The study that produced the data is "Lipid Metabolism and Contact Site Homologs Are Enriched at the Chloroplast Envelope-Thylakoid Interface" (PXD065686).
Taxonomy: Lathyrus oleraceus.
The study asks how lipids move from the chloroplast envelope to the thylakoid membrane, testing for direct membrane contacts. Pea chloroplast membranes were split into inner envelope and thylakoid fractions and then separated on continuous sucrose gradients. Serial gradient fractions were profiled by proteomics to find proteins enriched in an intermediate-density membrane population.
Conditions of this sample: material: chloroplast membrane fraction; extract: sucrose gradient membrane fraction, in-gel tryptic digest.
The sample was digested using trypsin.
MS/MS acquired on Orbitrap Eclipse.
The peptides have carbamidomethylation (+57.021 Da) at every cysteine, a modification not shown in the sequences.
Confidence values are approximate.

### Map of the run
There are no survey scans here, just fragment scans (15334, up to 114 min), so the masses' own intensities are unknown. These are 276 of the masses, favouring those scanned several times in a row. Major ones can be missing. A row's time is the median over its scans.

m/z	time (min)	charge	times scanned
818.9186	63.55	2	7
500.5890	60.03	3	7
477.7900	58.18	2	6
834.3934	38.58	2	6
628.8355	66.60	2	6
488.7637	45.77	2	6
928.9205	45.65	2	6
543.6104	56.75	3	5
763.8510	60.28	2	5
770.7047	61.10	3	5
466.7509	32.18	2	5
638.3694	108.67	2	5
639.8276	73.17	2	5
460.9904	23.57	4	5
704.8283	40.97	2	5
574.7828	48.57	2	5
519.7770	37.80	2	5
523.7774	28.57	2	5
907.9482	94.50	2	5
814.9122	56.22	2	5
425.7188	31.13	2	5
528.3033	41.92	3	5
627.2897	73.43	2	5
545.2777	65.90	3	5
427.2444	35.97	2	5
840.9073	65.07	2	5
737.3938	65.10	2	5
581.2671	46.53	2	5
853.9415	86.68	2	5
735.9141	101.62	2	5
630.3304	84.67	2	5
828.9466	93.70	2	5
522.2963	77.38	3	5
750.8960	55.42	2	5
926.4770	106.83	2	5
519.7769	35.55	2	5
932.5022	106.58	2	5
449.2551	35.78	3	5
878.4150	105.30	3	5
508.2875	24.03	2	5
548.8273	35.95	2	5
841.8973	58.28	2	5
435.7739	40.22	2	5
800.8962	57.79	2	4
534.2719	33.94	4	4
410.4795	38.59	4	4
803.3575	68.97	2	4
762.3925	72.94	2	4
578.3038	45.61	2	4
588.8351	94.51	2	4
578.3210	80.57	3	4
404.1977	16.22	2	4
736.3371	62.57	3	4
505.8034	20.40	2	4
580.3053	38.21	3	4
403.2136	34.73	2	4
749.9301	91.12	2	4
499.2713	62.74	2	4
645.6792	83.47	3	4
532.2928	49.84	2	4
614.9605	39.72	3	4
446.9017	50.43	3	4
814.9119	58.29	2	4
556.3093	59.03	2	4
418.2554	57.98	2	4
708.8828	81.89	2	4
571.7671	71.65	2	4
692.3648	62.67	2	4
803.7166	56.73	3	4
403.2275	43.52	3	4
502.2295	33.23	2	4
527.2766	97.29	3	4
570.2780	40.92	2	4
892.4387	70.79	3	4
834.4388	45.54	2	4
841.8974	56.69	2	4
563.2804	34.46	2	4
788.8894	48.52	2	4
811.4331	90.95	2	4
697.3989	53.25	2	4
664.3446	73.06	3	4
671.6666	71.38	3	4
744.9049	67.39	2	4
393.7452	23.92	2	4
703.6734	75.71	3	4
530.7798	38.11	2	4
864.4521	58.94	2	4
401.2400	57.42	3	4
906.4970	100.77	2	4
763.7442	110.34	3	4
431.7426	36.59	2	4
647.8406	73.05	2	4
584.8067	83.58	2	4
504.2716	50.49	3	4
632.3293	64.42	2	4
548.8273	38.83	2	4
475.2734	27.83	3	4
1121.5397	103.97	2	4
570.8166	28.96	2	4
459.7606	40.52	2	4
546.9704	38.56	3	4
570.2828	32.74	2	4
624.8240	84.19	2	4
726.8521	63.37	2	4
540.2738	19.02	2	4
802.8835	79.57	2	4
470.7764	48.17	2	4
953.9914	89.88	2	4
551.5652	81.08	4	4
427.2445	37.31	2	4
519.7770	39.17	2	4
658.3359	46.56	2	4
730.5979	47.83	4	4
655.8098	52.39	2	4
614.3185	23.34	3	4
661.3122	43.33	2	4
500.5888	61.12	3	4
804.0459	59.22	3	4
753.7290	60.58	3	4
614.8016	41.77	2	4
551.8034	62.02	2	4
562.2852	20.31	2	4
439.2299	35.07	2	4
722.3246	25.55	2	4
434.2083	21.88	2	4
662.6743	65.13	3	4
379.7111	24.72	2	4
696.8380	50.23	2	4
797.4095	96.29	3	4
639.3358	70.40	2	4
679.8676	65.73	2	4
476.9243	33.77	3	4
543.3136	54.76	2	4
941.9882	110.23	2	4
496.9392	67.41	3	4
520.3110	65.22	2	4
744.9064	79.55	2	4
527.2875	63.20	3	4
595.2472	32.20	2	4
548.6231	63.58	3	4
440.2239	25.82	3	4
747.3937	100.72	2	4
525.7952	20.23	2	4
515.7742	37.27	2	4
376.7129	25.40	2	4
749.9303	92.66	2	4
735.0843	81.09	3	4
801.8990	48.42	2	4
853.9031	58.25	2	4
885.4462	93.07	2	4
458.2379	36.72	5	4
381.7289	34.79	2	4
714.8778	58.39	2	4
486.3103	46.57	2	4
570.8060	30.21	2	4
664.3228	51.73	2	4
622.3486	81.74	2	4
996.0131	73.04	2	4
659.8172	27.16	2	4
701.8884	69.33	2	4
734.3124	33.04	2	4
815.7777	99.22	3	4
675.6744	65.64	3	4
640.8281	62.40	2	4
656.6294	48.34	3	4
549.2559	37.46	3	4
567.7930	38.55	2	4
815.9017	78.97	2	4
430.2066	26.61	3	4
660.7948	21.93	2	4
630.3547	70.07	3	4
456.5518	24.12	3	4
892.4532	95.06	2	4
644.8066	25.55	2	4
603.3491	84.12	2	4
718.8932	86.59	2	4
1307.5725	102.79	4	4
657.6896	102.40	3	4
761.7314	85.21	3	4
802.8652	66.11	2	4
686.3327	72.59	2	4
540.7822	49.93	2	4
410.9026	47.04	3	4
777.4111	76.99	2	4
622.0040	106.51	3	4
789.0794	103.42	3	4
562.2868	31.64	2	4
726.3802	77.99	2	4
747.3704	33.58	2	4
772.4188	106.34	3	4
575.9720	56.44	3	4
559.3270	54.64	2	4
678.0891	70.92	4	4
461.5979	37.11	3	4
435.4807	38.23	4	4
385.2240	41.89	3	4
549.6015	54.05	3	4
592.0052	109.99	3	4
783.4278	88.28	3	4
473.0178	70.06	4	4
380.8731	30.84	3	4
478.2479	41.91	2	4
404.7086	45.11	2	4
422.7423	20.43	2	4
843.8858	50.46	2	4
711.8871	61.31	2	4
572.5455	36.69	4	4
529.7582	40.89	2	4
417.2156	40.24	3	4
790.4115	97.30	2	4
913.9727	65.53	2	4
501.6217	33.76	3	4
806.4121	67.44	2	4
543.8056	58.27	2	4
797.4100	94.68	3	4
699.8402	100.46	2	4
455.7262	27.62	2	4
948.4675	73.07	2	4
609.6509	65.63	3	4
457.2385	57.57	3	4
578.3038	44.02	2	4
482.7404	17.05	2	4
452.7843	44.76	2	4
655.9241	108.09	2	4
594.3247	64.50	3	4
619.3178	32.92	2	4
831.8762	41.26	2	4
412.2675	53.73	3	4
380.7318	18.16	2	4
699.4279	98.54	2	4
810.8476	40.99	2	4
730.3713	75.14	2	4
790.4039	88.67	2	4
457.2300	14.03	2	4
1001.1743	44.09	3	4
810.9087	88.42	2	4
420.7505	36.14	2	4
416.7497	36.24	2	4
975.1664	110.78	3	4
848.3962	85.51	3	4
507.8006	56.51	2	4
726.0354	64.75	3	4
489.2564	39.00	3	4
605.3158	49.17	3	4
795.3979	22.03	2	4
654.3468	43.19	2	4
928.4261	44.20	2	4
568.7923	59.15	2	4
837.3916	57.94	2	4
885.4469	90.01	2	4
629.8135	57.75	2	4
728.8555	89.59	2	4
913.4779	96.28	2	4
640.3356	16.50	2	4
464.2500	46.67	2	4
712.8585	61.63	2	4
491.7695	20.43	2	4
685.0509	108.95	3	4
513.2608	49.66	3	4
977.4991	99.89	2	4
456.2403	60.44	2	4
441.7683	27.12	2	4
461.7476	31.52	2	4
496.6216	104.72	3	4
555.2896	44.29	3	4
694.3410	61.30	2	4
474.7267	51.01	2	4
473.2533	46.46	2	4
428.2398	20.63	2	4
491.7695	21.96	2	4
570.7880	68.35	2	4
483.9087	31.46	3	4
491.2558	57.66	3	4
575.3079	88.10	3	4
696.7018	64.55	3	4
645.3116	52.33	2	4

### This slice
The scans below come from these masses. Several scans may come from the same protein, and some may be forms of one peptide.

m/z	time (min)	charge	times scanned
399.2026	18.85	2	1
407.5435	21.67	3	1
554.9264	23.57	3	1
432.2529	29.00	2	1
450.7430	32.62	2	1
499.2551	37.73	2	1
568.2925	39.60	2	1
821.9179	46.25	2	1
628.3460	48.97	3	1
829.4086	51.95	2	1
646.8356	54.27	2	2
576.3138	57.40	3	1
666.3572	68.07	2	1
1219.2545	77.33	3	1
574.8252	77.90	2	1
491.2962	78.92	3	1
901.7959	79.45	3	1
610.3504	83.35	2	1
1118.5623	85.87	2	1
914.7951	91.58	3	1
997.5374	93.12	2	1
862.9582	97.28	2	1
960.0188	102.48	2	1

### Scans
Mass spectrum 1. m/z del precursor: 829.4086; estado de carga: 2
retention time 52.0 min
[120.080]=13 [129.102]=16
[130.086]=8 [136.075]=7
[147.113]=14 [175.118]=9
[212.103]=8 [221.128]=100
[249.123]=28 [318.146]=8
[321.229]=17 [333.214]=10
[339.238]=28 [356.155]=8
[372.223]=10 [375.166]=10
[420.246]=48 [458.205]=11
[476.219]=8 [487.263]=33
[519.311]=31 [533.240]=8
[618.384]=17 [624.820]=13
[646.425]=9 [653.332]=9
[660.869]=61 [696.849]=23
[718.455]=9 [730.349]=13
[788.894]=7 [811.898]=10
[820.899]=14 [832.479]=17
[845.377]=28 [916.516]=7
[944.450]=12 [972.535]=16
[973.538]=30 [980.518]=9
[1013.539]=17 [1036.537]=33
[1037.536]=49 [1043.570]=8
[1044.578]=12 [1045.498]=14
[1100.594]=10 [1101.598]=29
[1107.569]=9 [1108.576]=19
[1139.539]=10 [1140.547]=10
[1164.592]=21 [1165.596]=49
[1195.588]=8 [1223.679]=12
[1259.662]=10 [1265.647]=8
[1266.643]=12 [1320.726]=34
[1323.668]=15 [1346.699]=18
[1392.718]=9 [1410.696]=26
Suggested sequence: TFSGTGAGM[+15.9949]DVVVSSVK
ID confidence: 99%
Lower-ranked matches: -
Source protein: 2-isopropylmalate synthase (KIW84_066511, A0A9D5ABN5)
Ions assigned:
* 120.080 = Imm-F
* 129.102 = y1-H2O
* 130.086 = y1-NH3
* 147.113 = y1
* 221.128 = a2
* 249.123 = b2
* 318.146 = b3-H2O
* 333.214 = y3
* 375.166 = b4-H2O
* 420.246 = y4
* 476.219 = b5-H2O
* 519.311 = y5
* 533.240 = b6-H2O
* 618.384 = y6
* 820.899 = p-NH3++
* 832.479 = y8
* 972.535 = y10-CH4SO
* 1036.537 = y10
* 1043.570 = y11-CH4SO
* 1100.594 = y12-CH4SO
* 1107.569 = y11
* 1164.592 = y12
* 1265.647 = y13
* 1266.643 = y13 isotope

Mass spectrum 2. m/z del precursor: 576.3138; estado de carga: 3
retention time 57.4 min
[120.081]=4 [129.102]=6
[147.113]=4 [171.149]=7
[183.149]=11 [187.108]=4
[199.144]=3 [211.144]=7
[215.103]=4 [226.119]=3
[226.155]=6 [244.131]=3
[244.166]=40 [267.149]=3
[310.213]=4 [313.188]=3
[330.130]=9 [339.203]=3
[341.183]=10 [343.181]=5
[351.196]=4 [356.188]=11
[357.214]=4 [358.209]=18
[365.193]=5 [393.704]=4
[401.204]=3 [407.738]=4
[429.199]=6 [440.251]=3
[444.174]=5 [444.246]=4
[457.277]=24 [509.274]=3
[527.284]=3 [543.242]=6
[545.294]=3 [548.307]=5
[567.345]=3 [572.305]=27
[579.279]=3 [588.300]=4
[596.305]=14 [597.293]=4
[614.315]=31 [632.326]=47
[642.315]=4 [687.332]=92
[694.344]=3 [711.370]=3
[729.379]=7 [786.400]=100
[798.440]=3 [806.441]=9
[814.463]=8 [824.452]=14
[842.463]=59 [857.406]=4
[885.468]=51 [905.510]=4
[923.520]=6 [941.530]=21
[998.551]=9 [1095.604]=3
Suggested sequence: DKLSSTPLVVDDVNPK
ID confidence: 95%
Lower-ranked matches: -
Source protein: Uncharacterized protein (KIW84_070139, A0A9D4ZU21)
Ions assigned:
* 129.102 = y1-H2O
* 147.113 = y1
* 171.149 = VV-CO internal
* 183.149 = PL-CO internal
* 187.108 = VD-CO internal
* 199.144 = VV internal
* 211.144 = PL internal
* 215.103 = VD internal
* 226.119 = b2-H2O
* 226.155 = y2-H2O
* 244.131 = b2
* 244.166 = y2
* 310.213 = PLV internal
* 330.130 = VDD internal
* 339.203 = b3-H2O
* 341.183 = y3-NH3
* 356.188 = b7-H2O++
* 357.214 = b3
* 358.209 = y3
* 365.193 = b7++
* 393.704 = y7++
* 429.199 = VVDD internal
* 440.251 = y4-NH3
* 444.174 = DDVN internal
* 444.246 = b4
* 457.277 = y4
* 548.307 = y10++
* 572.305 = y5
* 614.315 = b6-H2O
* 632.326 = b6
* 687.332 = y6
* 711.370 = b7-H2O
* 729.379 = b7
* 786.400 = y7
* 814.463 = a8
* 824.452 = b8-H2O
* 842.463 = b8
* 885.468 = y8
* 923.520 = b9-H2O
* 941.530 = b9
* 998.551 = y9
* 1095.604 = y10

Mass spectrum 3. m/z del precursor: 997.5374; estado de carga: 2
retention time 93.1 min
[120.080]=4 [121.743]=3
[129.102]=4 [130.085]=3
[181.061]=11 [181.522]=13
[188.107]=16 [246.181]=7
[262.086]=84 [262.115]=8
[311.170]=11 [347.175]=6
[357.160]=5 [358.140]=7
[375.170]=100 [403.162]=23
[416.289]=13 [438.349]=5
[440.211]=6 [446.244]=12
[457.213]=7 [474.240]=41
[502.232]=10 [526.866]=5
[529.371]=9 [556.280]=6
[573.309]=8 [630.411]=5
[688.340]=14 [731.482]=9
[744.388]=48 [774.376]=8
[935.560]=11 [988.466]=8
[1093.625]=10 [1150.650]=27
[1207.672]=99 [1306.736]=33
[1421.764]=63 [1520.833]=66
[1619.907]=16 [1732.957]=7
Suggested sequence: NM[+15.9949]LVVDVGGGTGFTTLGIVK
ID confidence: 99%
Lower-ranked matches: -
Source protein: MPBQ/MBSQ family SAM-binding methyltransferase profile domain-containing protein (KIW84_061622, A0A9D4W4Q2)
Ions assigned:
* 120.080 = Imm-F
* 129.102 = y1-H2O
* 130.085 = y1-NH3
* 246.181 = y2
* 262.086 = b2
* 311.170 = b3-CH4SO
* 347.175 = a3
* 357.160 = b3-H2O
* 358.140 = b3-NH3
* 375.170 = b3
* 416.289 = y4
* 446.244 = a4
* 457.213 = b4-NH3
* 474.240 = b4
* 529.371 = y5
* 556.280 = b5-NH3
* 573.309 = b5
* 630.411 = y6
* 688.340 = b6
* 935.560 = y9
* 1093.625 = y11
* 1150.650 = y12
* 1207.672 = y13
* 1306.736 = y14
* 1421.764 = y15
* 1520.833 = y16
* 1619.907 = y17
* 1732.957 = y18

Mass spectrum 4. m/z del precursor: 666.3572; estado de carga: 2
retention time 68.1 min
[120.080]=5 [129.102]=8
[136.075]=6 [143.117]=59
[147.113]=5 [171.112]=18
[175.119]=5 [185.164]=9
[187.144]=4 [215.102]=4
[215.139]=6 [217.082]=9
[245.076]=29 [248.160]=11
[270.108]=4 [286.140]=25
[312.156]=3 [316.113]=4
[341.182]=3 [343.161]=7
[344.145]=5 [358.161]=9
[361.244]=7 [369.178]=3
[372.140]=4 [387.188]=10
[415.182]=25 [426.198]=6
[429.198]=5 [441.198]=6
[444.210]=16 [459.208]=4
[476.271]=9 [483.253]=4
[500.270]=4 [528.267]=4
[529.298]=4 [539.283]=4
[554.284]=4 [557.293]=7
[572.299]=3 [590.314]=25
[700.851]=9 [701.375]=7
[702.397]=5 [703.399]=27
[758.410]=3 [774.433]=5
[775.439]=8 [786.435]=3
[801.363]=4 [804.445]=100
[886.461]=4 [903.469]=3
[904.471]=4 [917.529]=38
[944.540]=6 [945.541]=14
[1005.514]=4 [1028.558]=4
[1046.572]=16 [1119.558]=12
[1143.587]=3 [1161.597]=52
Suggested sequence: AVDEITLNDITK
ID confidence: 99%
Lower-ranked matches: -
Source protein: Complex III subunit II (KIW84_045995, A0A9D4XLW6)
Ions assigned:
* 129.102 = y1-H2O
* 143.117 = a2
* 147.113 = y1
* 171.112 = b2
* 187.144 = IT-CO internal
* 215.102 = VD internal
* 215.139 = IT internal
* 217.082 = DE-CO internal
* 245.076 = DE internal
* 248.160 = y2
* 286.140 = b3
* 343.161 = LND internal
* 344.145 = VDE internal
* 358.161 = DEI internal
* 361.244 = y3
* 387.188 = a4
* 415.182 = b4
* 444.210 = TLND internal
* 459.208 = DEIT internal
* 476.271 = y4
* 500.270 = a5
* 528.267 = b5
* 572.299 = y5-H2O
* 590.314 = y5
* 703.399 = y6
* 786.435 = y7-H2O
* 804.445 = y7
* 917.529 = y8
* 1028.558 = y9-H2O
* 1046.572 = y9
* 1143.587 = y10-H2O
* 1161.597 = y10

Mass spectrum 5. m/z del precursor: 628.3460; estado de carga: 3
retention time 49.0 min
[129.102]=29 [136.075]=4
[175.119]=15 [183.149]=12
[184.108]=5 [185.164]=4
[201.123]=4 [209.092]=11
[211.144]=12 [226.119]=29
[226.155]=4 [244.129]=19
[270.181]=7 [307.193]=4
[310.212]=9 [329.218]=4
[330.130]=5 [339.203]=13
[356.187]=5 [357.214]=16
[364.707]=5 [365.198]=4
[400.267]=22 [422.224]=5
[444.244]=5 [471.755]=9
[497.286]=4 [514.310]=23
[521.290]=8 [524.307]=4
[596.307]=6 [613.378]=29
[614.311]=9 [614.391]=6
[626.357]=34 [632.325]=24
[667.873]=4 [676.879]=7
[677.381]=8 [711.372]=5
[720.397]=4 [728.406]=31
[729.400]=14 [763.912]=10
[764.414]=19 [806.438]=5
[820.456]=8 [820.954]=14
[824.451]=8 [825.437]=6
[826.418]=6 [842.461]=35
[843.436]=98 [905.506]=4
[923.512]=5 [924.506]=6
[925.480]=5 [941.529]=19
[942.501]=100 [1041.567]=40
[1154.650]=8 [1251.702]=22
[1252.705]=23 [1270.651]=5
Against scan 2, this peptide measures about 156.10 Da heavier. Shared peaks include that scan's b2, b3, b4, b6, b8 and b9. Shifted by that mass: that scan's y2 to 400.267 (y3 here), y3 to 514.310 (y4 here), y4 to 613.378 (y5 here), y5 to 728.406 (y6 here), y6 to 843.436 (y7 here).
Suggested sequence: DKLSSTPLVVDDVNPKR
ID confidence: 99%
Lower-ranked matches: -
Source protein: Uncharacterized protein (KIW84_070139, A0A9D4ZU21)
Ions assigned:
* 175.119 = y1
* 183.149 = PL-CO internal
* 201.123 = LS internal
* 211.144 = PL internal
* 226.119 = b2-H2O
* 226.155 = PK internal
* 244.129 = b2
* 307.193 = y5++
* 310.212 = PLV internal
* 329.218 = a3
* 330.130 = VDD internal
* 339.203 = b3-H2O
* 356.187 = b7-H2O++
* 357.214 = b3
* 364.707 = y6++
* 400.267 = y3
* 422.224 = y7++
* 444.244 = b4
* 471.755 = y8++
* 497.286 = y4-NH3
* 514.310 = y4
* 521.290 = y9++
* 524.307 = PLVVD internal
* 613.378 = y5
* 614.311 = b6-H2O
* 626.357 = y11++
* 632.325 = b6
* 667.873 = y12-H2O++
* 676.879 = y12++
* 677.381 = y12++ isotope
* 711.372 = b7-H2O
* 720.397 = y13++
* 728.406 = y6
* 763.912 = y14++
* 764.414 = y14++ isotope
* 820.456 = y15++
* 820.954 = y15++ isotope
* 824.451 = b8-H2O
* 825.437 = b8-NH3
* 842.461 = b8
* 843.436 = y7
* 923.512 = b9-H2O
* 924.506 = b9-NH3
* 925.480 = y8-NH3
* 941.529 = b9
* 942.501 = y8
* 1041.567 = y9
* 1154.650 = y10
* 1251.702 = y11
* 1252.705 = y11 isotope
* 1270.651 = b12

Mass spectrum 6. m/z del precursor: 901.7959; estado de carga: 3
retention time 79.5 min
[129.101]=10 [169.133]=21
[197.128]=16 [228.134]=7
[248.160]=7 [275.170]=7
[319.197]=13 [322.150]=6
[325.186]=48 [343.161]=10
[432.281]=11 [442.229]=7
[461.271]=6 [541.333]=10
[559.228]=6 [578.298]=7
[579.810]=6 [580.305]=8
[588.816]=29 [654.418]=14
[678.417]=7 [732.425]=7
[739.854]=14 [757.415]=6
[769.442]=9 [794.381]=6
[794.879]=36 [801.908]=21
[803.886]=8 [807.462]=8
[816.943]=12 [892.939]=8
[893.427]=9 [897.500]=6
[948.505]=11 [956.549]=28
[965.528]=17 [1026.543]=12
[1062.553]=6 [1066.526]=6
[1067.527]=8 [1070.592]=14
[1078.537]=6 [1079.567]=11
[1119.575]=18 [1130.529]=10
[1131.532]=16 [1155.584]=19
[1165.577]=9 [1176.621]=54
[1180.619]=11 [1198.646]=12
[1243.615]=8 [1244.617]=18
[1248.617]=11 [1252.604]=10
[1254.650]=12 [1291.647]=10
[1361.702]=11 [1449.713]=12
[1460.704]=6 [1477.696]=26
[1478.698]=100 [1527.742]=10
Suggested sequence: LGKLEIDQEEVGTDPNGTEFVIATK
ID confidence: 99%
Lower-ranked matches: -
Source protein: PPIase cyclophilin-type domain-containing protein (KIW84_041491, A0A9D4XD10)
Ions assigned:
* 129.101 = y1-H2O
* 248.160 = y2
* 319.197 = y3
* 432.281 = y4
* 541.333 = b5
* 578.298 = b10++
* 579.810 = y11-H2O++
* 580.305 = y11-NH3++
* 588.816 = y11++
* 654.418 = b6
* 678.417 = y6
* 769.442 = b7
* 807.462 = y7
* 897.500 = b8
* 948.505 = y9-NH3
* 965.528 = y9
* 1026.543 = b9
* 1062.553 = y10-NH3
* 1079.567 = y10
* 1155.584 = b10
* 1176.621 = y11
* 1254.650 = b11
* 1291.647 = y12
* 1449.713 = y14
* 1527.742 = b14

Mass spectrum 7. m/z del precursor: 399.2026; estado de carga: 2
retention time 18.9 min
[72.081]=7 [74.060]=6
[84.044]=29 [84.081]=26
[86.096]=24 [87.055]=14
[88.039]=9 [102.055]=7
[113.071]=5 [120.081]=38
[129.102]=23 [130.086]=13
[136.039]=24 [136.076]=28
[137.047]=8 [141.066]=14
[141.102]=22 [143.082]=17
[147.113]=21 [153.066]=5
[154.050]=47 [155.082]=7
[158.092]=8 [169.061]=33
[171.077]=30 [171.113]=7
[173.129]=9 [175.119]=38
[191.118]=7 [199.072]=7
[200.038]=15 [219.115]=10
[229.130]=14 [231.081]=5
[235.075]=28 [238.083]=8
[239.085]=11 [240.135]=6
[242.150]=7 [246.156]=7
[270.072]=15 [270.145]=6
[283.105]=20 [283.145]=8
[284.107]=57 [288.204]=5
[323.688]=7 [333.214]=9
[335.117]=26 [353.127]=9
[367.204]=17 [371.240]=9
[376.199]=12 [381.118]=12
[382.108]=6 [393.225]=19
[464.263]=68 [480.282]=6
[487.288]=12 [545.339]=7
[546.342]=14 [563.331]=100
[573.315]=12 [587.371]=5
Suggested sequence: SM[+15.9949]VAFAR
ID confidence: 99%
Lower-ranked matches: -
Source protein: 2-isopropylmalate synthase (KIW84_066511, A0A9D5ABN5)
Ions assigned:
* 72.081 = Imm-V
* 120.081 = Imm-F
* 158.092 = y1-NH3
* 171.077 = b2-CH4SO
* 175.119 = y1
* 229.130 = y2-NH3
* 235.075 = b2
* 246.156 = y2
* 270.145 = b3-CH4SO
* 367.204 = p-CH4SO++
* 376.199 = y3-NH3
* 393.225 = y3
* 464.263 = y4
* 563.331 = y5

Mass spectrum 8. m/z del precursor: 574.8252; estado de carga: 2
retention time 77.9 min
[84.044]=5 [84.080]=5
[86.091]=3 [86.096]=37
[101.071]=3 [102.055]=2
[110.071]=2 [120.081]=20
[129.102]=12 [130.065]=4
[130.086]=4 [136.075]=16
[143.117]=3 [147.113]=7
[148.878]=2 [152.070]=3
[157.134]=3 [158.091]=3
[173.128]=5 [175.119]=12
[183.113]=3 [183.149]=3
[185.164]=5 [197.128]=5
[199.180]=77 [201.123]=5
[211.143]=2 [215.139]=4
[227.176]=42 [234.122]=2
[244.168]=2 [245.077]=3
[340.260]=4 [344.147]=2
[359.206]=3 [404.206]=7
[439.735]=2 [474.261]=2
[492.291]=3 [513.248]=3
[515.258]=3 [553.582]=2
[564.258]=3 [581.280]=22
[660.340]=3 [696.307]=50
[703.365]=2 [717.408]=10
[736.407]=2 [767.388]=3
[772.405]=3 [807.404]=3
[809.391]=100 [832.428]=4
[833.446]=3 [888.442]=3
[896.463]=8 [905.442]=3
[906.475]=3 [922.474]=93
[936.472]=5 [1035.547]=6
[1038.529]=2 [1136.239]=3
Suggested sequence: no confident match

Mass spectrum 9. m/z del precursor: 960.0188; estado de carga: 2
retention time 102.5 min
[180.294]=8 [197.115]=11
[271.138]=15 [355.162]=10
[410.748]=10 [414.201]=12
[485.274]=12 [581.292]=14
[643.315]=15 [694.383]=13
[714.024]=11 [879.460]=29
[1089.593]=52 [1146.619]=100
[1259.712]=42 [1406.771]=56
Suggested sequence: IENGVFLGPIGQLTFEGK
ID confidence: 90%
Lower-ranked matches: -
Source protein: Uncharacterized protein (KIW84_070139, A0A9D4ZU21)
Ions assigned:
* 414.201 = b4
* 581.292 = y5
* 643.315 = b6-NH3
* 694.383 = y6
* 879.460 = y8
* 1089.593 = y10
* 1146.619 = y11
* 1259.712 = y12
* 1406.771 = y13

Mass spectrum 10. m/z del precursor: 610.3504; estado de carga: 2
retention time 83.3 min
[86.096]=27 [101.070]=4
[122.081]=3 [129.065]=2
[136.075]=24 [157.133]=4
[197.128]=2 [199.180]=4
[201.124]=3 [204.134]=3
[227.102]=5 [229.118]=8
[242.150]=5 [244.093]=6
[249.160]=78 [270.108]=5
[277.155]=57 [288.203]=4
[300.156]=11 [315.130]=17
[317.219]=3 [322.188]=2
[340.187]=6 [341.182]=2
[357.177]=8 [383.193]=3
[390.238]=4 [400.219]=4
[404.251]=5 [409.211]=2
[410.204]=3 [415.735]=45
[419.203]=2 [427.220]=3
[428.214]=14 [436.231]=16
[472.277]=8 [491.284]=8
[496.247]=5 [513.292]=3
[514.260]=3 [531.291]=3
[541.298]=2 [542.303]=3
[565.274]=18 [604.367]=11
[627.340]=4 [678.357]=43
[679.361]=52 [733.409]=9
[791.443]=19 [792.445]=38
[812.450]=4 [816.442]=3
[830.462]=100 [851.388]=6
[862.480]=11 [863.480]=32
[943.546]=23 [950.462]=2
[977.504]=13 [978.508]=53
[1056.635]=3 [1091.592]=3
Suggested sequence: YLLPELSSIGK
ID confidence: 99%
Lower-ranked matches: -
Source protein: Protein ABA DEFICIENT 4 (KIW84_036227, A0A9D5B3F8)
Ions assigned:
* 86.096 = Imm-L/I
* 136.075 = Imm-Y
* 201.124 = LS internal
* 204.134 = y2
* 227.102 = PE internal
* 249.160 = a2
* 277.155 = b2
* 317.219 = y3
* 340.187 = LPE internal
* 390.238 = b3
* 404.251 = y4
* 415.735 = y8++
* 427.220 = PELS internal
* 472.277 = y9++
* 491.284 = y5
* 604.367 = y6
* 627.340 = PELSSI internal
* 733.409 = y7
* 812.450 = y8-H2O
* 830.462 = y8
* 943.546 = y9
* 1056.635 = y10
Further peaks fit a co-eluting peptide: GAIDAIIENRF/2 at m/z 609.83, with b2 129.065, b3 242.150, y2 322.188, b4 357.177, b5 428.214, y3 436.231, b6 541.298, y4 565.274, y5 678.357, y6 791.443, y7 862.480, y8 977.504

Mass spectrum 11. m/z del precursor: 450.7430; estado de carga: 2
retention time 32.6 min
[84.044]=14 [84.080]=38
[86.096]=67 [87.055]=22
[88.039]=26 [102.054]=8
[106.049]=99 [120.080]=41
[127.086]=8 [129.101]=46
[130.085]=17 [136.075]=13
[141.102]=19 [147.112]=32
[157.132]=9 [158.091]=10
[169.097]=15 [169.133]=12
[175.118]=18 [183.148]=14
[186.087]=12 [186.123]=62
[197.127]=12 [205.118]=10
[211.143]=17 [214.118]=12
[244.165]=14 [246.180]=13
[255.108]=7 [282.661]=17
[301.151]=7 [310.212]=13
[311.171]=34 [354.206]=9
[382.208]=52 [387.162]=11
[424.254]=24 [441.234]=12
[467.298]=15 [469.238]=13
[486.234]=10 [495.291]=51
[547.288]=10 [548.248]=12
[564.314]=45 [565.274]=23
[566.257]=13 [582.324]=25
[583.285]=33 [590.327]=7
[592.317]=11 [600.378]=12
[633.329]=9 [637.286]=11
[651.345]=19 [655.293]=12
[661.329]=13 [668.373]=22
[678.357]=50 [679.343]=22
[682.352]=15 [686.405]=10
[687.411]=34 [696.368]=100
Suggested sequence: IPVNASNVS
ID confidence: 99%
Lower-ranked matches: -
Source protein: 2-isopropylmalate synthase (KIW84_066511, A0A9D5ABN5)
Ions assigned:
* 86.096 = Imm-L/I
* 87.055 = Imm-N
* 88.039 = y1-H2O
* 106.049 = y1
* 183.148 = a2
* 205.118 = y2
* 211.143 = b2
* 301.151 = y3-H2O
* 310.212 = b3
* 311.171 = PVN internal
* 382.208 = PVNA internal
* 387.162 = NASN internal
* 424.254 = b4
* 467.298 = a5
* 469.238 = PVNAS internal
* 495.291 = b5
* 564.314 = b6-H2O
* 582.324 = b6
* 583.285 = PVNASN internal
* 668.373 = a7
* 678.357 = b7-H2O
* 679.343 = b7-NH3
* 696.368 = b7

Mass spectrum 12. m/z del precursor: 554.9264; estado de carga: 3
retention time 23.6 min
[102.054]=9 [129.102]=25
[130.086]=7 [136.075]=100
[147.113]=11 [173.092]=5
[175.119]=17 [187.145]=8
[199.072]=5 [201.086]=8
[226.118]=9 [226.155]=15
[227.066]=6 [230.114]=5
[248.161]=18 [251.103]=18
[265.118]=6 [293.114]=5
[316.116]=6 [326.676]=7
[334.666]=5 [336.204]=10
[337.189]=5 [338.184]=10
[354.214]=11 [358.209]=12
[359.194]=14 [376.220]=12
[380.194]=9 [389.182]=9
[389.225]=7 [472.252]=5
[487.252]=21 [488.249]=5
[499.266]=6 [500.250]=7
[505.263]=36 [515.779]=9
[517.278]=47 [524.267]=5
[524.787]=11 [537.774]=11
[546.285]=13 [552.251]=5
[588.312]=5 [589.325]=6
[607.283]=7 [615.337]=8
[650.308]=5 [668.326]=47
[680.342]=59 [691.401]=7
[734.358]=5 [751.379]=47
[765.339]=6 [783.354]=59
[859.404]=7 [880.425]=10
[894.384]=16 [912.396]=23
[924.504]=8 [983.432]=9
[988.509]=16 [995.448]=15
Suggested sequence: KPQYYAEDYEQTK
ID confidence: 99%
Lower-ranked matches: -
Source protein: Fructokinase-like 1 (KIW84_076637, A0A9D5A3R4)
Ions assigned:
* 102.054 = Imm-E
* 129.102 = y1-H2O
* 130.086 = y1-NH3
* 136.075 = Imm-Y
* 147.113 = y1
* 173.092 = AE-CO internal
* 201.086 = AE internal
* 226.118 = PQ internal
* 226.155 = b2
* 230.114 = QT internal
* 248.161 = y2
* 265.118 = YE-CO internal
* 293.114 = YE internal
* 316.116 = AED internal
* 334.666 = y5++
* 336.204 = b3-H2O
* 337.189 = b3-NH3
* 354.214 = b3
* 358.209 = y3-H2O
* 359.194 = y3-NH3
* 376.220 = y3
* 389.182 = PQY internal
* 487.252 = y4-H2O
* 499.266 = b4-H2O
* 500.250 = b4-NH3
* 505.263 = y4
* 517.278 = b4
* 668.326 = y5
* 680.342 = b5
* 734.358 = b6-NH3
* 751.379 = b6
* 765.339 = y6-H2O
* 783.354 = y6
* 880.425 = b7
* 894.384 = y7-H2O
* 912.396 = y7
* 983.432 = y8
* 995.448 = b8

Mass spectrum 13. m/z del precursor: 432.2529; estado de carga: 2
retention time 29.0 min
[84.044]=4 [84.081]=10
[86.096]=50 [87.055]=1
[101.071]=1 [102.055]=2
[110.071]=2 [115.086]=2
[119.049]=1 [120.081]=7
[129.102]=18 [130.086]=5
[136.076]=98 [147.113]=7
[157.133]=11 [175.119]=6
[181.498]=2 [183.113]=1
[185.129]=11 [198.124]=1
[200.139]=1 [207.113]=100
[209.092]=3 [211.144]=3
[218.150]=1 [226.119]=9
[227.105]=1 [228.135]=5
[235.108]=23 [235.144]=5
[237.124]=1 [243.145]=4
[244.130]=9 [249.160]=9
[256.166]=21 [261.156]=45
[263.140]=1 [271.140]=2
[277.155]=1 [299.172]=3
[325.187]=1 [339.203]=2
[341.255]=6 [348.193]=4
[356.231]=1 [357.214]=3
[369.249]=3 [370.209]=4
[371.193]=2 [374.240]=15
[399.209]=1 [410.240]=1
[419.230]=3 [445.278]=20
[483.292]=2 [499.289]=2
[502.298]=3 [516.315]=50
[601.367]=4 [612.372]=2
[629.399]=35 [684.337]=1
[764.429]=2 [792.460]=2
Suggested sequence: AYIAAINK
ID confidence: 99%
Lower-ranked matches: -
Source protein: 2-isopropylmalate synthase (KIW84_066511, A0A9D5ABN5)
Ions assigned:
* 84.081 = Imm-K-NH3
* 86.096 = Imm-L/I
* 87.055 = Imm-N
* 129.102 = y1-H2O
* 130.086 = y1-NH3
* 136.076 = Imm-Y
* 147.113 = y1
* 157.133 = IA-CO internal
* 185.129 = IA internal
* 200.139 = IN-CO internal
* 207.113 = a2
* 228.135 = IN internal
* 235.108 = b2
* 243.145 = y2-H2O
* 244.130 = y2-NH3
* 249.160 = YI-CO internal
* 256.166 = IAA internal
* 261.156 = y2
* 277.155 = YI internal
* 299.172 = AIN internal
* 348.193 = b3
* 356.231 = y3-H2O
* 357.214 = y3-NH3
* 369.249 = IAAI internal
* 370.209 = AAIN internal
* 374.240 = y3
* 419.230 = b4
* 445.278 = y4
* 499.289 = y5-NH3
* 516.315 = y5
* 612.372 = y6-NH3
* 629.399 = y6
* 792.460 = y7

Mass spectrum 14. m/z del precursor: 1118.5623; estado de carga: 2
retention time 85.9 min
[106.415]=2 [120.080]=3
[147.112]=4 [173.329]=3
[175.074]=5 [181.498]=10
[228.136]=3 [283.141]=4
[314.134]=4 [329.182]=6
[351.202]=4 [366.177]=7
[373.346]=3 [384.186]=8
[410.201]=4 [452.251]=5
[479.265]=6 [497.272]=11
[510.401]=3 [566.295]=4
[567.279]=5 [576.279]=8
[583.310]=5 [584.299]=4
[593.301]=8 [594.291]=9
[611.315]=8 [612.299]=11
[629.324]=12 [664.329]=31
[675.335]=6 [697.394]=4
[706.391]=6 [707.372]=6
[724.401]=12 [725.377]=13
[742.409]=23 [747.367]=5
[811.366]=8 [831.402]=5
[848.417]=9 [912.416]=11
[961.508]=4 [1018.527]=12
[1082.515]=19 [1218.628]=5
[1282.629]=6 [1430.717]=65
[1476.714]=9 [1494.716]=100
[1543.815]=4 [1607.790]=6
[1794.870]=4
Suggested sequence: AGATTLNIPDTVGITM[+15.9949]PSEFGK
ID confidence: 90%
Lower-ranked matches: -
Source protein: 2-isopropylmalate synthase (KIW84_066511, A0A9D5ABN5)
Ions assigned:
* 120.080 = Imm-F
* 147.112 = y1
* 228.136 = LN internal
* 283.141 = b4-H2O
* 314.134 = PDT internal
* 329.182 = TLN internal
* 351.202 = y3
* 384.186 = b5-H2O
* 497.272 = b6-H2O
* 567.279 = y5
* 583.310 = PDTVGI internal
* 611.315 = b7-H2O
* 612.299 = b7-NH3
* 629.324 = b7
* 664.329 = y6
* 724.401 = b8-H2O
* 725.377 = b8-NH3
* 742.409 = b8
* 747.367 = y7-CH4SO
* 811.366 = y7
* 848.417 = y8-CH4SO
* 912.416 = y8
* 1082.515 = y10
* 1218.628 = y12-CH4SO
* 1282.629 = y12
* 1430.717 = y14-CH4SO
* 1476.714 = y14-H2O
* 1494.716 = y14
* 1607.790 = y15

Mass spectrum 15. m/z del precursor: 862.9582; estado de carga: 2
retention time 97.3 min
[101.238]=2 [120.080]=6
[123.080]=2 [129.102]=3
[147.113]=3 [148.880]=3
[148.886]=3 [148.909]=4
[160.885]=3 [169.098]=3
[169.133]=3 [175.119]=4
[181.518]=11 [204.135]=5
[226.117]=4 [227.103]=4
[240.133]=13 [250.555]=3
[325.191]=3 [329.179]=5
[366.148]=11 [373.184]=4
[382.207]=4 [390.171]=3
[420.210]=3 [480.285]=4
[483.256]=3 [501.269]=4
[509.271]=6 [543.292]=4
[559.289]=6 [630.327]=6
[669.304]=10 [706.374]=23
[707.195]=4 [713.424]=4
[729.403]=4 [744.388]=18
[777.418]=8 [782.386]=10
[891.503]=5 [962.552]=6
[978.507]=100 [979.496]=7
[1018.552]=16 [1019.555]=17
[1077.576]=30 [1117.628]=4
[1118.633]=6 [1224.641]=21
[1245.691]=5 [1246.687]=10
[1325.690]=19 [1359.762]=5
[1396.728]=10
Suggested sequence: GSIAATFVPVLCGSAFK
ID confidence: 99%
Lower-ranked matches: -
Source protein: Elongation factor G, chloroplastic (KIW84_042149, A0A9D4XAI7)
Ions assigned:
* 120.080 = Imm-F
* 129.102 = y1-H2O
* 147.113 = y1
* 240.133 = b3-H2O
* 329.179 = b4
* 382.207 = b5-H2O
* 483.256 = b6-H2O
* 501.269 = b6
* 509.271 = y5
* 630.327 = b7-H2O
* 669.304 = y6
* 782.386 = y7
* 978.507 = y9
* 1077.576 = y10
* 1224.641 = y11
* 1325.690 = y12
* 1396.728 = y13
Further peaks fit a co-eluting peptide: FAM[+15.9949]LGAVGAIAPEYLGK/2 at m/z 862.46, with y2 204.135, b3 366.148, y4 480.285, y6 706.374, y7 777.418, y10 1018.552, y11 1117.628

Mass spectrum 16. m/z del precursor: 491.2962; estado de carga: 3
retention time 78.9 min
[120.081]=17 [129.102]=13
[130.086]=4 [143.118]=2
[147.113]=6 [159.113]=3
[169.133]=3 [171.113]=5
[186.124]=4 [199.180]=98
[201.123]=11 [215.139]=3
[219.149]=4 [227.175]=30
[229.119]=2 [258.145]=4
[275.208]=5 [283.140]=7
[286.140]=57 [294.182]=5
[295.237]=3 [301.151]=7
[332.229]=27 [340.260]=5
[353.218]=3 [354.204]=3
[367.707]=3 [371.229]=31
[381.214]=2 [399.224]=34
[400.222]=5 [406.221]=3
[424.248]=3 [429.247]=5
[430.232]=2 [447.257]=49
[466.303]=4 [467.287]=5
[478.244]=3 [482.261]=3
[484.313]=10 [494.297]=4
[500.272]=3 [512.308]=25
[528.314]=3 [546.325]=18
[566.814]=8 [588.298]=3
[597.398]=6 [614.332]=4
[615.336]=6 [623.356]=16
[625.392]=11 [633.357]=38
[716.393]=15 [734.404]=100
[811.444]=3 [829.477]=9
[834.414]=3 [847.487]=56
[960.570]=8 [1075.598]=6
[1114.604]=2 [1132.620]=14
Suggested sequence: LILGDIITSVN[+0.9840]GKK
ID confidence: 99%
Lower-ranked matches: -
Source protein: Protease Do-like 1 (KIW84_011471, A0A9D5GUQ2)
Ions assigned:
* 129.102 = y1-H2O
* 130.086 = y1-NH3
* 143.118 = LG-CO internal
* 147.113 = y1
* 171.113 = LG internal
* 186.124 = GK internal
* 199.180 = a2
* 201.123 = DI-CO internal
* 215.139 = IT internal
* 227.175 = b2
* 229.119 = DI internal
* 275.208 = y2
* 286.140 = LGD internal
* 301.151 = N[+0.9840]GK internal
* 332.229 = y3
* 340.260 = b3
* 367.707 = y7++
* 399.224 = ILGD internal
* 400.222 = VN[+0.9840]GK internal
* 424.248 = y8++
* 429.247 = y4-H2O
* 430.232 = y4-NH3
* 447.257 = y4
* 484.313 = a5
* 494.297 = b5-H2O
* 512.308 = b5
* 546.325 = y5
* 566.814 = y11++
* 597.398 = a6
* 623.356 = y12++
* 625.392 = b6
* 633.357 = y6
* 716.393 = y7-H2O
* 734.404 = y7
* 829.477 = y8-H2O
* 847.487 = y8
* 960.570 = y9
* 1075.598 = y10
* 1114.604 = y11-H2O
* 1132.620 = y11

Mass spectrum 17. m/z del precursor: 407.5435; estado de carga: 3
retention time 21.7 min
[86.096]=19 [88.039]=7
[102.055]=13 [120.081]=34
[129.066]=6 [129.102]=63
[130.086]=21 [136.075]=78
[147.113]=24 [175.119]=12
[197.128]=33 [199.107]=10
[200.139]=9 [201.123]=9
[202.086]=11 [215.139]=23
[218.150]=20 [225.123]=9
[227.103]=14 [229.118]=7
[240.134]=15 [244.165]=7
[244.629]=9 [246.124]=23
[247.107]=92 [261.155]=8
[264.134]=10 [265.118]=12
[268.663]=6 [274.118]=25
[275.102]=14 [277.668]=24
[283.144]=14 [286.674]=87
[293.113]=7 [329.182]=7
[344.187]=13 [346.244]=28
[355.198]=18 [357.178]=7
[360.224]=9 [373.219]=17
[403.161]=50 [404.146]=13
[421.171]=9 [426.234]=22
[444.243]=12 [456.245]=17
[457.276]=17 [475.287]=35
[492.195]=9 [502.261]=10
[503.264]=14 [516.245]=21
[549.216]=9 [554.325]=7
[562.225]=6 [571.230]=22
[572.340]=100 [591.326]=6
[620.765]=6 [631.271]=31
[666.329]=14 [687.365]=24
Suggested sequence: QYEIDPEKAK
ID confidence: 99%
Lower-ranked matches: -
Source protein: Uncharacterized protein (KIW84_054628, A0A9D4WTL2)
Ions assigned:
* 86.096 = Imm-L/I
* 88.039 = Imm-D
* 102.055 = Imm-E
* 129.102 = y1-H2O
* 130.086 = y1-NH3
* 136.075 = Imm-Y
* 147.113 = y1
* 199.107 = PE-CO internal
* 200.139 = y2-H2O
* 201.123 = y2-NH3
* 218.150 = y2
* 227.103 = PE internal
* 229.118 = ID internal
* 264.134 = a2
* 265.118 = YE-CO internal
* 274.118 = b2-H2O
* 275.102 = b2-NH3
* 277.668 = y5-H2O++
* 286.674 = y5++
* 293.113 = YE internal
* 329.182 = EKA internal
* 344.187 = y6++
* 346.244 = y3
* 355.198 = PEK internal
* 403.161 = b3-H2O
* 404.146 = b3-NH3
* 421.171 = b3
* 426.234 = PEKA internal
* 456.245 = y8-H2O++
* 457.276 = y4-H2O
* 475.287 = y4
* 516.245 = b4-H2O
* 554.325 = y5-H2O
* 572.340 = y5
* 631.271 = b5-H2O
* 687.365 = y6

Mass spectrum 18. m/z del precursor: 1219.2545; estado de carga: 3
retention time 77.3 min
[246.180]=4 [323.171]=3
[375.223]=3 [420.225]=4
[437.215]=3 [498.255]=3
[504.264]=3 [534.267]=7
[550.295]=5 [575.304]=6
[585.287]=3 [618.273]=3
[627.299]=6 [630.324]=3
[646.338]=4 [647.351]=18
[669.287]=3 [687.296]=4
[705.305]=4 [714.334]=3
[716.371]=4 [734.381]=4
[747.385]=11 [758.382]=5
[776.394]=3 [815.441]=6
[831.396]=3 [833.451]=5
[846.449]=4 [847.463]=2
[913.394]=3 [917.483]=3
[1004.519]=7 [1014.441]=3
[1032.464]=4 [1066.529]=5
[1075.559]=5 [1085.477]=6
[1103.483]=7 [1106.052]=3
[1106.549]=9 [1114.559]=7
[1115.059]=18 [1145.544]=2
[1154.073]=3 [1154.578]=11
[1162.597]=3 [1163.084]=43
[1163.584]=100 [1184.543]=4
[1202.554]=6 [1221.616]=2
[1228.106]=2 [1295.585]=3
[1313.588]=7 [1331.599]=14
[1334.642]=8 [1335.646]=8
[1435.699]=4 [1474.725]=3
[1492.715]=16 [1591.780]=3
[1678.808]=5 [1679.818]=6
Suggested sequence: VSAGTSDSPETAVEPPPQNISVGTN[+0.9840]GSASAVTAAEEVK
ID confidence: 95%
Lower-ranked matches: -
Source protein: Uncharacterized protein (KIW84_042323, A0A9D4XFB2)
Ions assigned:
* 246.180 = y2
* 323.171 = PPQ internal
* 375.223 = y3
* 420.225 = PPPQ internal
* 437.215 = PPQN internal
* 498.255 = PETAV internal
* 504.264 = y4
* 534.267 = PPPQN internal
* 550.295 = PPQNI internal
* 575.304 = y5
* 618.273 = b7
* 627.299 = PETAVE internal
* 646.338 = y6
* 647.351 = PPPQNI internal
* 687.296 = b8-H2O
* 705.305 = b8
* 747.385 = y7
* 831.396 = y18-NH3++
* 846.449 = y8
* 913.394 = b10-H2O
* 917.483 = y9
* 1004.519 = y10
* 1014.441 = b11-H2O
* 1032.464 = b11
* 1075.559 = y11
* 1085.477 = b12-H2O
* 1103.483 = b12
* 1106.052 = y23-NH3++
* 1114.559 = y23++
* 1115.059 = y23++ isotope
* 1154.073 = y24-H2O++
* 1154.578 = y24-NH3++
* 1162.597 = y12
* 1163.084 = y24++
* 1163.584 = y24++ isotope
* 1184.543 = b13-H2O
* 1202.554 = b13
* 1313.588 = b14-H2O
* 1331.599 = b14
* 1334.642 = y14
* 1335.646 = y14 isotope
* 1435.699 = y15
* 1474.725 = y16-H2O
* 1492.715 = y16
* 1591.780 = y17
* 1678.808 = y18
* 1679.818 = y18 isotope

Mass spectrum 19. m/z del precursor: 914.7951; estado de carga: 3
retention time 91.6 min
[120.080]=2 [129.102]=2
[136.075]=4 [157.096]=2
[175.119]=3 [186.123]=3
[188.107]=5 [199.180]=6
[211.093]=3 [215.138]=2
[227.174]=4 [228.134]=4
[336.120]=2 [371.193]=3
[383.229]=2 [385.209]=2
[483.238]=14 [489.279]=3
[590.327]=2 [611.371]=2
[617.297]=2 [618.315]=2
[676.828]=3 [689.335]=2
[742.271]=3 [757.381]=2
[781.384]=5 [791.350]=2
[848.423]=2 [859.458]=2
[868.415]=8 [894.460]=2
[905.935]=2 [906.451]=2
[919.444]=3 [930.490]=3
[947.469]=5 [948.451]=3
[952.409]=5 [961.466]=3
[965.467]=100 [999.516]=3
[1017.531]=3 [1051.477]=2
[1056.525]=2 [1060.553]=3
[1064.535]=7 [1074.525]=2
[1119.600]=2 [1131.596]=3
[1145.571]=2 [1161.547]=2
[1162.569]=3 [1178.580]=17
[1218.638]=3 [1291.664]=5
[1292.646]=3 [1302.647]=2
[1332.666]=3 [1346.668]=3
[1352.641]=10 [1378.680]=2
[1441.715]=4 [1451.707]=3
Suggested sequence: IISSPLTM[+15.9949]ASYGDVINVPSYETVNR
ID confidence: 99%
Lower-ranked matches: -
Source protein: Complex III subunit II (KIW84_045995, A0A9D4XLW6)
Ions assigned:
* 136.075 = Imm-Y
* 175.119 = y1
* 199.180 = a2
* 215.138 = LT internal
* 227.174 = b2
* 228.134 = IN internal
* 336.120 = YGD internal
* 383.229 = b4-H2O
* 385.209 = ISSP internal
* 483.238 = y8++
* 489.279 = y4
* 611.371 = b6
* 617.297 = PLTM[+15.9949]AS internal
* 618.315 = y5
* 781.384 = y6
* 859.458 = b8
* 868.415 = y7
* 930.490 = b9
* 965.467 = y8
* 999.516 = b10-H2O
* 1017.531 = b10
* 1064.535 = y9
* 1161.547 = y10-NH3
* 1178.580 = y10
* 1291.664 = y11
* 1352.641 = b13
* 1451.707 = b14

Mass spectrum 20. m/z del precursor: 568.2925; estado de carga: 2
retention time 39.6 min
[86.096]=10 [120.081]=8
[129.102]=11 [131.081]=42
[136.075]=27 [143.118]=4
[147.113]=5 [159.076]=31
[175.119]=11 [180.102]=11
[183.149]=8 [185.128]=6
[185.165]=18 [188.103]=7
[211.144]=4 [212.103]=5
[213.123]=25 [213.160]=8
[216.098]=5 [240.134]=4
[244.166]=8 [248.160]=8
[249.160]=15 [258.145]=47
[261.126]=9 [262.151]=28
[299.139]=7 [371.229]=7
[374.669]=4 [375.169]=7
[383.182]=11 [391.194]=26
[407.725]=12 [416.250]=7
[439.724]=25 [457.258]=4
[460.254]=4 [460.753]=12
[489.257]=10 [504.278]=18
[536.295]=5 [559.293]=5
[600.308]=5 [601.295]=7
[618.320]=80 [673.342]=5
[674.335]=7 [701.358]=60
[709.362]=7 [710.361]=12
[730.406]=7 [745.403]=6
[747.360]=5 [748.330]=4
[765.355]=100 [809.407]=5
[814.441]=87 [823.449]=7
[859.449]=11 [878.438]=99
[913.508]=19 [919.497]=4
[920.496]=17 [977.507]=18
Suggested sequence: SAVLM[+15.9949]NLESR
ID confidence: 99%
Lower-ranked matches: -
Source protein: Complex III subunit II (KIW84_045995, A0A9D4XLW6)
Ions assigned:
* 86.096 = Imm-L/I
* 131.081 = a2
* 159.076 = b2
* 175.119 = y1
* 185.165 = VL-CO internal
* 213.160 = VL internal
* 240.134 = b3-H2O
* 258.145 = b3
* 261.126 = LM[+15.9949] internal
* 262.151 = y2
* 371.229 = b4
* 374.669 = y6-NH3++
* 375.169 = LM[+15.9949]N internal
* 383.182 = y6++
* 391.194 = y3
* 407.725 = y7-CH4SO++
* 439.724 = y7++
* 457.258 = y8-CH4SO++
* 489.257 = y8++
* 504.278 = y4
* 536.295 = p-CH4SO++
* 600.308 = y5-H2O
* 601.295 = y5-NH3
* 618.320 = y5
* 701.358 = y6-CH4SO
* 748.330 = y6-NH3
* 765.355 = y6
* 814.441 = y7-CH4SO
* 878.438 = y7
* 913.508 = y8-CH4SO
* 977.507 = y8

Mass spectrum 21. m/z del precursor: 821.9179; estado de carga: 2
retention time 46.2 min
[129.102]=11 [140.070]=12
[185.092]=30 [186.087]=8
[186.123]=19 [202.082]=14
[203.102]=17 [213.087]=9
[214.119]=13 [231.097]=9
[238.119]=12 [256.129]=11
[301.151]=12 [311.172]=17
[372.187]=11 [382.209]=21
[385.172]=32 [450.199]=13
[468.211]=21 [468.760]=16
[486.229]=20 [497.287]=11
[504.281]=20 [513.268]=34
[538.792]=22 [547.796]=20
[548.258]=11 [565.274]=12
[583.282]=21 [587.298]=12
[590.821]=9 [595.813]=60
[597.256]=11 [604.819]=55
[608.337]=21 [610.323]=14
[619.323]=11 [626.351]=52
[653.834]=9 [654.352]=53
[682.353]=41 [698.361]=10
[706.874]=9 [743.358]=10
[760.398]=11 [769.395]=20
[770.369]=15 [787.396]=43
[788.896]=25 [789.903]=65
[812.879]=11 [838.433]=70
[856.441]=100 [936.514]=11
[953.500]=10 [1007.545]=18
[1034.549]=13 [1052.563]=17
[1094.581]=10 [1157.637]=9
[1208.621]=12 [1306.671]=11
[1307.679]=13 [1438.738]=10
Compared with scan 11, the neutral mass is about 742.35 Da heavier. Shifted by that mass: scan 11's b2 to 953.500 (b9 here), b3 to 1052.563 (b10 here), b7 to 1438.738 (b14 here).
Suggested sequence: ETPSAEKIPVNASNVS
ID confidence: 99%
Lower-ranked matches: -
Source protein: 2-isopropylmalate synthase (KIW84_066511, A0A9D5ABN5)
Ions assigned:
* 203.102 = a2
* 213.087 = b2-H2O
* 231.097 = b2
* 238.119 = PSA-H2O internal
* 256.129 = PSA internal
* 301.151 = y3-H2O
* 311.172 = PVN internal
* 372.187 = VNAS internal
* 382.209 = PVNA internal
* 385.172 = PSAE internal
* 468.211 = b5-H2O
* 513.268 = PSAEK internal
* 583.282 = PVNASN internal
* 597.256 = b6-H2O
* 610.323 = b12-H2O++
* 619.323 = b12++
* 626.351 = PSAEKI internal
* 653.834 = b13-H2O++
* 698.361 = y14-NH3++
* 706.874 = y14++
* 743.358 = b7
* 760.398 = b15-H2O++
* 769.395 = b15++
* 770.369 = y8-NH3
* 787.396 = y8
* 838.433 = b8-H2O
* 856.441 = b8
* 953.500 = b9
* 1034.549 = b10-H2O
* 1052.563 = b10
* 1157.637 = y11
* 1306.671 = b13-H2O
* 1307.679 = b13-H2O isotope
* 1438.738 = b14

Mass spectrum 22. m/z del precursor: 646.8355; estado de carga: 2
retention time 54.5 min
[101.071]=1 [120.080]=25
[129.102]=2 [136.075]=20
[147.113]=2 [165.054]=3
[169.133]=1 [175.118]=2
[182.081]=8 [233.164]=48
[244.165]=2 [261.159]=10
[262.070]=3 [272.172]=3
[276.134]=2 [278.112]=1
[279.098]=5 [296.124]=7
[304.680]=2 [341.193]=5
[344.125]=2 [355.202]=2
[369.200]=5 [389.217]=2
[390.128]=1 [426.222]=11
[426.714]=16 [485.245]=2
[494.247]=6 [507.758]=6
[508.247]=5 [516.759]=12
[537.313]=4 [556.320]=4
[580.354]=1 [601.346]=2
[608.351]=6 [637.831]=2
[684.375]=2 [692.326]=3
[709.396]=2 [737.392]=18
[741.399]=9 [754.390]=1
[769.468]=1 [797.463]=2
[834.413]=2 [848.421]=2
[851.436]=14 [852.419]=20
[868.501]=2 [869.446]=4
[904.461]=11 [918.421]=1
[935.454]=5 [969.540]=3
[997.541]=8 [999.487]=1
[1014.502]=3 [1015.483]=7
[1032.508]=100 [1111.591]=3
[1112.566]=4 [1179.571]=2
Suggested sequence: LFPSRPVAENY
ID confidence: 99%
Lower-ranked matches: -
Source protein: Uncharacterized protein (KIW84_050580, A0A9D4WIW2)
Ions assigned:
* 120.080 = Imm-F
* 136.075 = Imm-Y
* 182.081 = y1
* 233.164 = a2
* 261.159 = b2
* 278.112 = y2-H2O
* 279.098 = y2-NH3
* 296.124 = y2
* 341.193 = b6-NH3++
* 507.758 = y9-H2O++
* 508.247 = y9-NH3++
* 516.759 = y9++
* 537.313 = PSRPV internal
* 601.346 = b5
* 608.351 = PSRPVA internal
* 637.831 = p-H2O++
* 692.326 = y6
* 769.468 = a7
* 797.463 = b7
* 848.421 = y7
* 868.501 = b8
* 918.421 = y8-NH3
* 935.454 = y8
* 997.541 = b9
* 1014.502 = y9-H2O
* 1015.483 = y9-NH3
* 1032.508 = y9
* 1111.591 = b10
* 1179.571 = y10

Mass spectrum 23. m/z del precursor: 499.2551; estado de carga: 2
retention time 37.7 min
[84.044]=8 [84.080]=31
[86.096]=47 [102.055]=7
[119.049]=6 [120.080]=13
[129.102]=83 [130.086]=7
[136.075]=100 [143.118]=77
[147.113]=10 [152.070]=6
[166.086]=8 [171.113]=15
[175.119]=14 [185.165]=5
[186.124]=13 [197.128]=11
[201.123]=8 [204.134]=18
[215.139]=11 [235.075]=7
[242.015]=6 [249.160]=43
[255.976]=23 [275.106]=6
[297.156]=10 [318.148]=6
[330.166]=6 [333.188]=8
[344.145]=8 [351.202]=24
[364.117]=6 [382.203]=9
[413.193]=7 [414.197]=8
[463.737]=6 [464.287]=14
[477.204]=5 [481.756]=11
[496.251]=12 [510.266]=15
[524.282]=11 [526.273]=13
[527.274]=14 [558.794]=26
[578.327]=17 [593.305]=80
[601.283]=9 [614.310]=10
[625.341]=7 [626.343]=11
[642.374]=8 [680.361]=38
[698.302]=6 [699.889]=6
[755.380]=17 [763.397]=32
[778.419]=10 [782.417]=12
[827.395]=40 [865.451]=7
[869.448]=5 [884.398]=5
Suggested sequence: AVM[+15.9949]SELFGK
ID confidence: 99%
Lower-ranked matches: -
Source protein: Pyruvate dehydrogenase E1 component subunit alpha (KIW84_045578, A0A9D4XLG9)
Ions assigned:
* 84.044 = Imm-E-H2O
* 84.080 = Imm-K-NH3
* 86.096 = Imm-L/I
* 102.055 = Imm-E
* 120.080 = Imm-F
* 129.102 = y1-H2O
* 130.086 = y1-NH3
* 143.118 = a2
* 147.113 = y1
* 171.113 = b2
* 186.124 = y2-H2O
* 204.134 = y2
* 318.148 = b3
* 330.166 = SEL internal
* 351.202 = y3
* 364.117 = M[+15.9949]SE internal
* 382.203 = y7-CH4SO++
* 414.197 = y7++
* 463.737 = y8++
* 464.287 = y4
* 477.204 = M[+15.9949]SEL internal
* 680.361 = y6
* 763.397 = y7-CH4SO
* 827.395 = y7
Further peaks fit a co-eluting peptide: YIDDLKEPGPSGKPYSAR/4 at m/z 499.01, with y1 175.119, y3 333.188, y4 496.251, y5 593.305, y7 778.419, y8 865.451

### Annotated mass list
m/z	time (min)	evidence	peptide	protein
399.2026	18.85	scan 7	SM[+15.9949]VAFAR	2-isopropylmalate synthase (A0A9D5ABN5)
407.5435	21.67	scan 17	QYEIDPEKAK	Uncharacterized protein (A0A9D4WTL2)
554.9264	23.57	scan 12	KPQYYAEDYEQTK	Fructokinase-like 1 (A0A9D5A3R4)
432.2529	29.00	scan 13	AYIAAINK	2-isopropylmalate synthase (A0A9D5ABN5)
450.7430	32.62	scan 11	IPVNASNVS	2-isopropylmalate synthase (A0A9D5ABN5)
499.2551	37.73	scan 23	AVM[+15.9949]SELFGK	Pyruvate dehydrogenase E1 component subunit alpha (A0A9D4XLG9)
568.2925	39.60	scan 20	SAVLM[+15.9949]NLESR	Complex III subunit II (A0A9D4XLW6)
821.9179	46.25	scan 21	ETPSAEKIPVNASNVS	2-isopropylmalate synthase (A0A9D5ABN5)
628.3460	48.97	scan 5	DKLSSTPLVVDDVNPKR	Uncharacterized protein (A0A9D4ZU21)
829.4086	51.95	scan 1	TFSGTGAGM[+15.9949]DVVVSSVK	2-isopropylmalate synthase (A0A9D5ABN5)
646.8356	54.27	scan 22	LFPSRPVAENY	Uncharacterized protein (A0A9D4WIW2)
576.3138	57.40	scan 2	DKLSSTPLVVDDVNPK	Uncharacterized protein (A0A9D4ZU21)
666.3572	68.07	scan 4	AVDEITLNDITK	Complex III subunit II (A0A9D4XLW6)
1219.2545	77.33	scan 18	VSAGTSDSPETAVEPPPQNISVGTN[+0.9840]GSASAVTAAEEVK	Uncharacterized protein (A0A9D4XFB2)
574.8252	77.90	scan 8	unassigned	-
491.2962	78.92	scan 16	LILGDIITSVN[+0.9840]GKK	Protease Do-like 1 (A0A9D5GUQ2)
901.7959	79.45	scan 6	LGKLEIDQEEVGTDPNGTEFVIATK	PPIase cyclophilin-type domain-containing protein (A0A9D4XD10)
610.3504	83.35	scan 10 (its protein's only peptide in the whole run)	YLLPELSSIGK	Protein ABA DEFICIENT 4 (A0A9D5B3F8) (rests on one peptide)
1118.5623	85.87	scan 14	AGATTLNIPDTVGITM[+15.9949]PSEFGK	2-isopropylmalate synthase (A0A9D5ABN5)
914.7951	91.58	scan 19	IISSPLTM[+15.9949]ASYGDVINVPSYETVNR	Complex III subunit II (A0A9D4XLW6)
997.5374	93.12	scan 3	NM[+15.9949]LVVDVGGGTGFTTLGIVK	MPBQ/MBSQ family SAM-binding methyltransferase profile domain-containing protein (A0A9D4W4Q2)
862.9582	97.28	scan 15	GSIAATFVPVLCGSAFK	Elongation factor G, chloroplastic (A0A9D4XAI7)
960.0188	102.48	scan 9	IENGVFLGPIGQLTFEGK	Uncharacterized protein (A0A9D4ZU21)

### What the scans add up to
- Scans 1, 7, 11, 13, 14 and 21: 6 peptides of 2-isopropylmalate synthase (KIW84_066511, A0A9D5ABN5). These scans cover residues 206-212, 244-265, 575-599 and 605-620 of its 620 residues.
- Scans 2, 5 and 9: 3 peptides of Uncharacterized protein (KIW84_070139, A0A9D4ZU21). These scans cover residues 61-77 and 162-179 of its 253 residues.
- Scans 4, 19 and 20: 3 peptides of Complex III subunit II (KIW84_045995, A0A9D4XLW6). These scans cover residues 474-483, 509-520 and 525-549 of its 554 residues.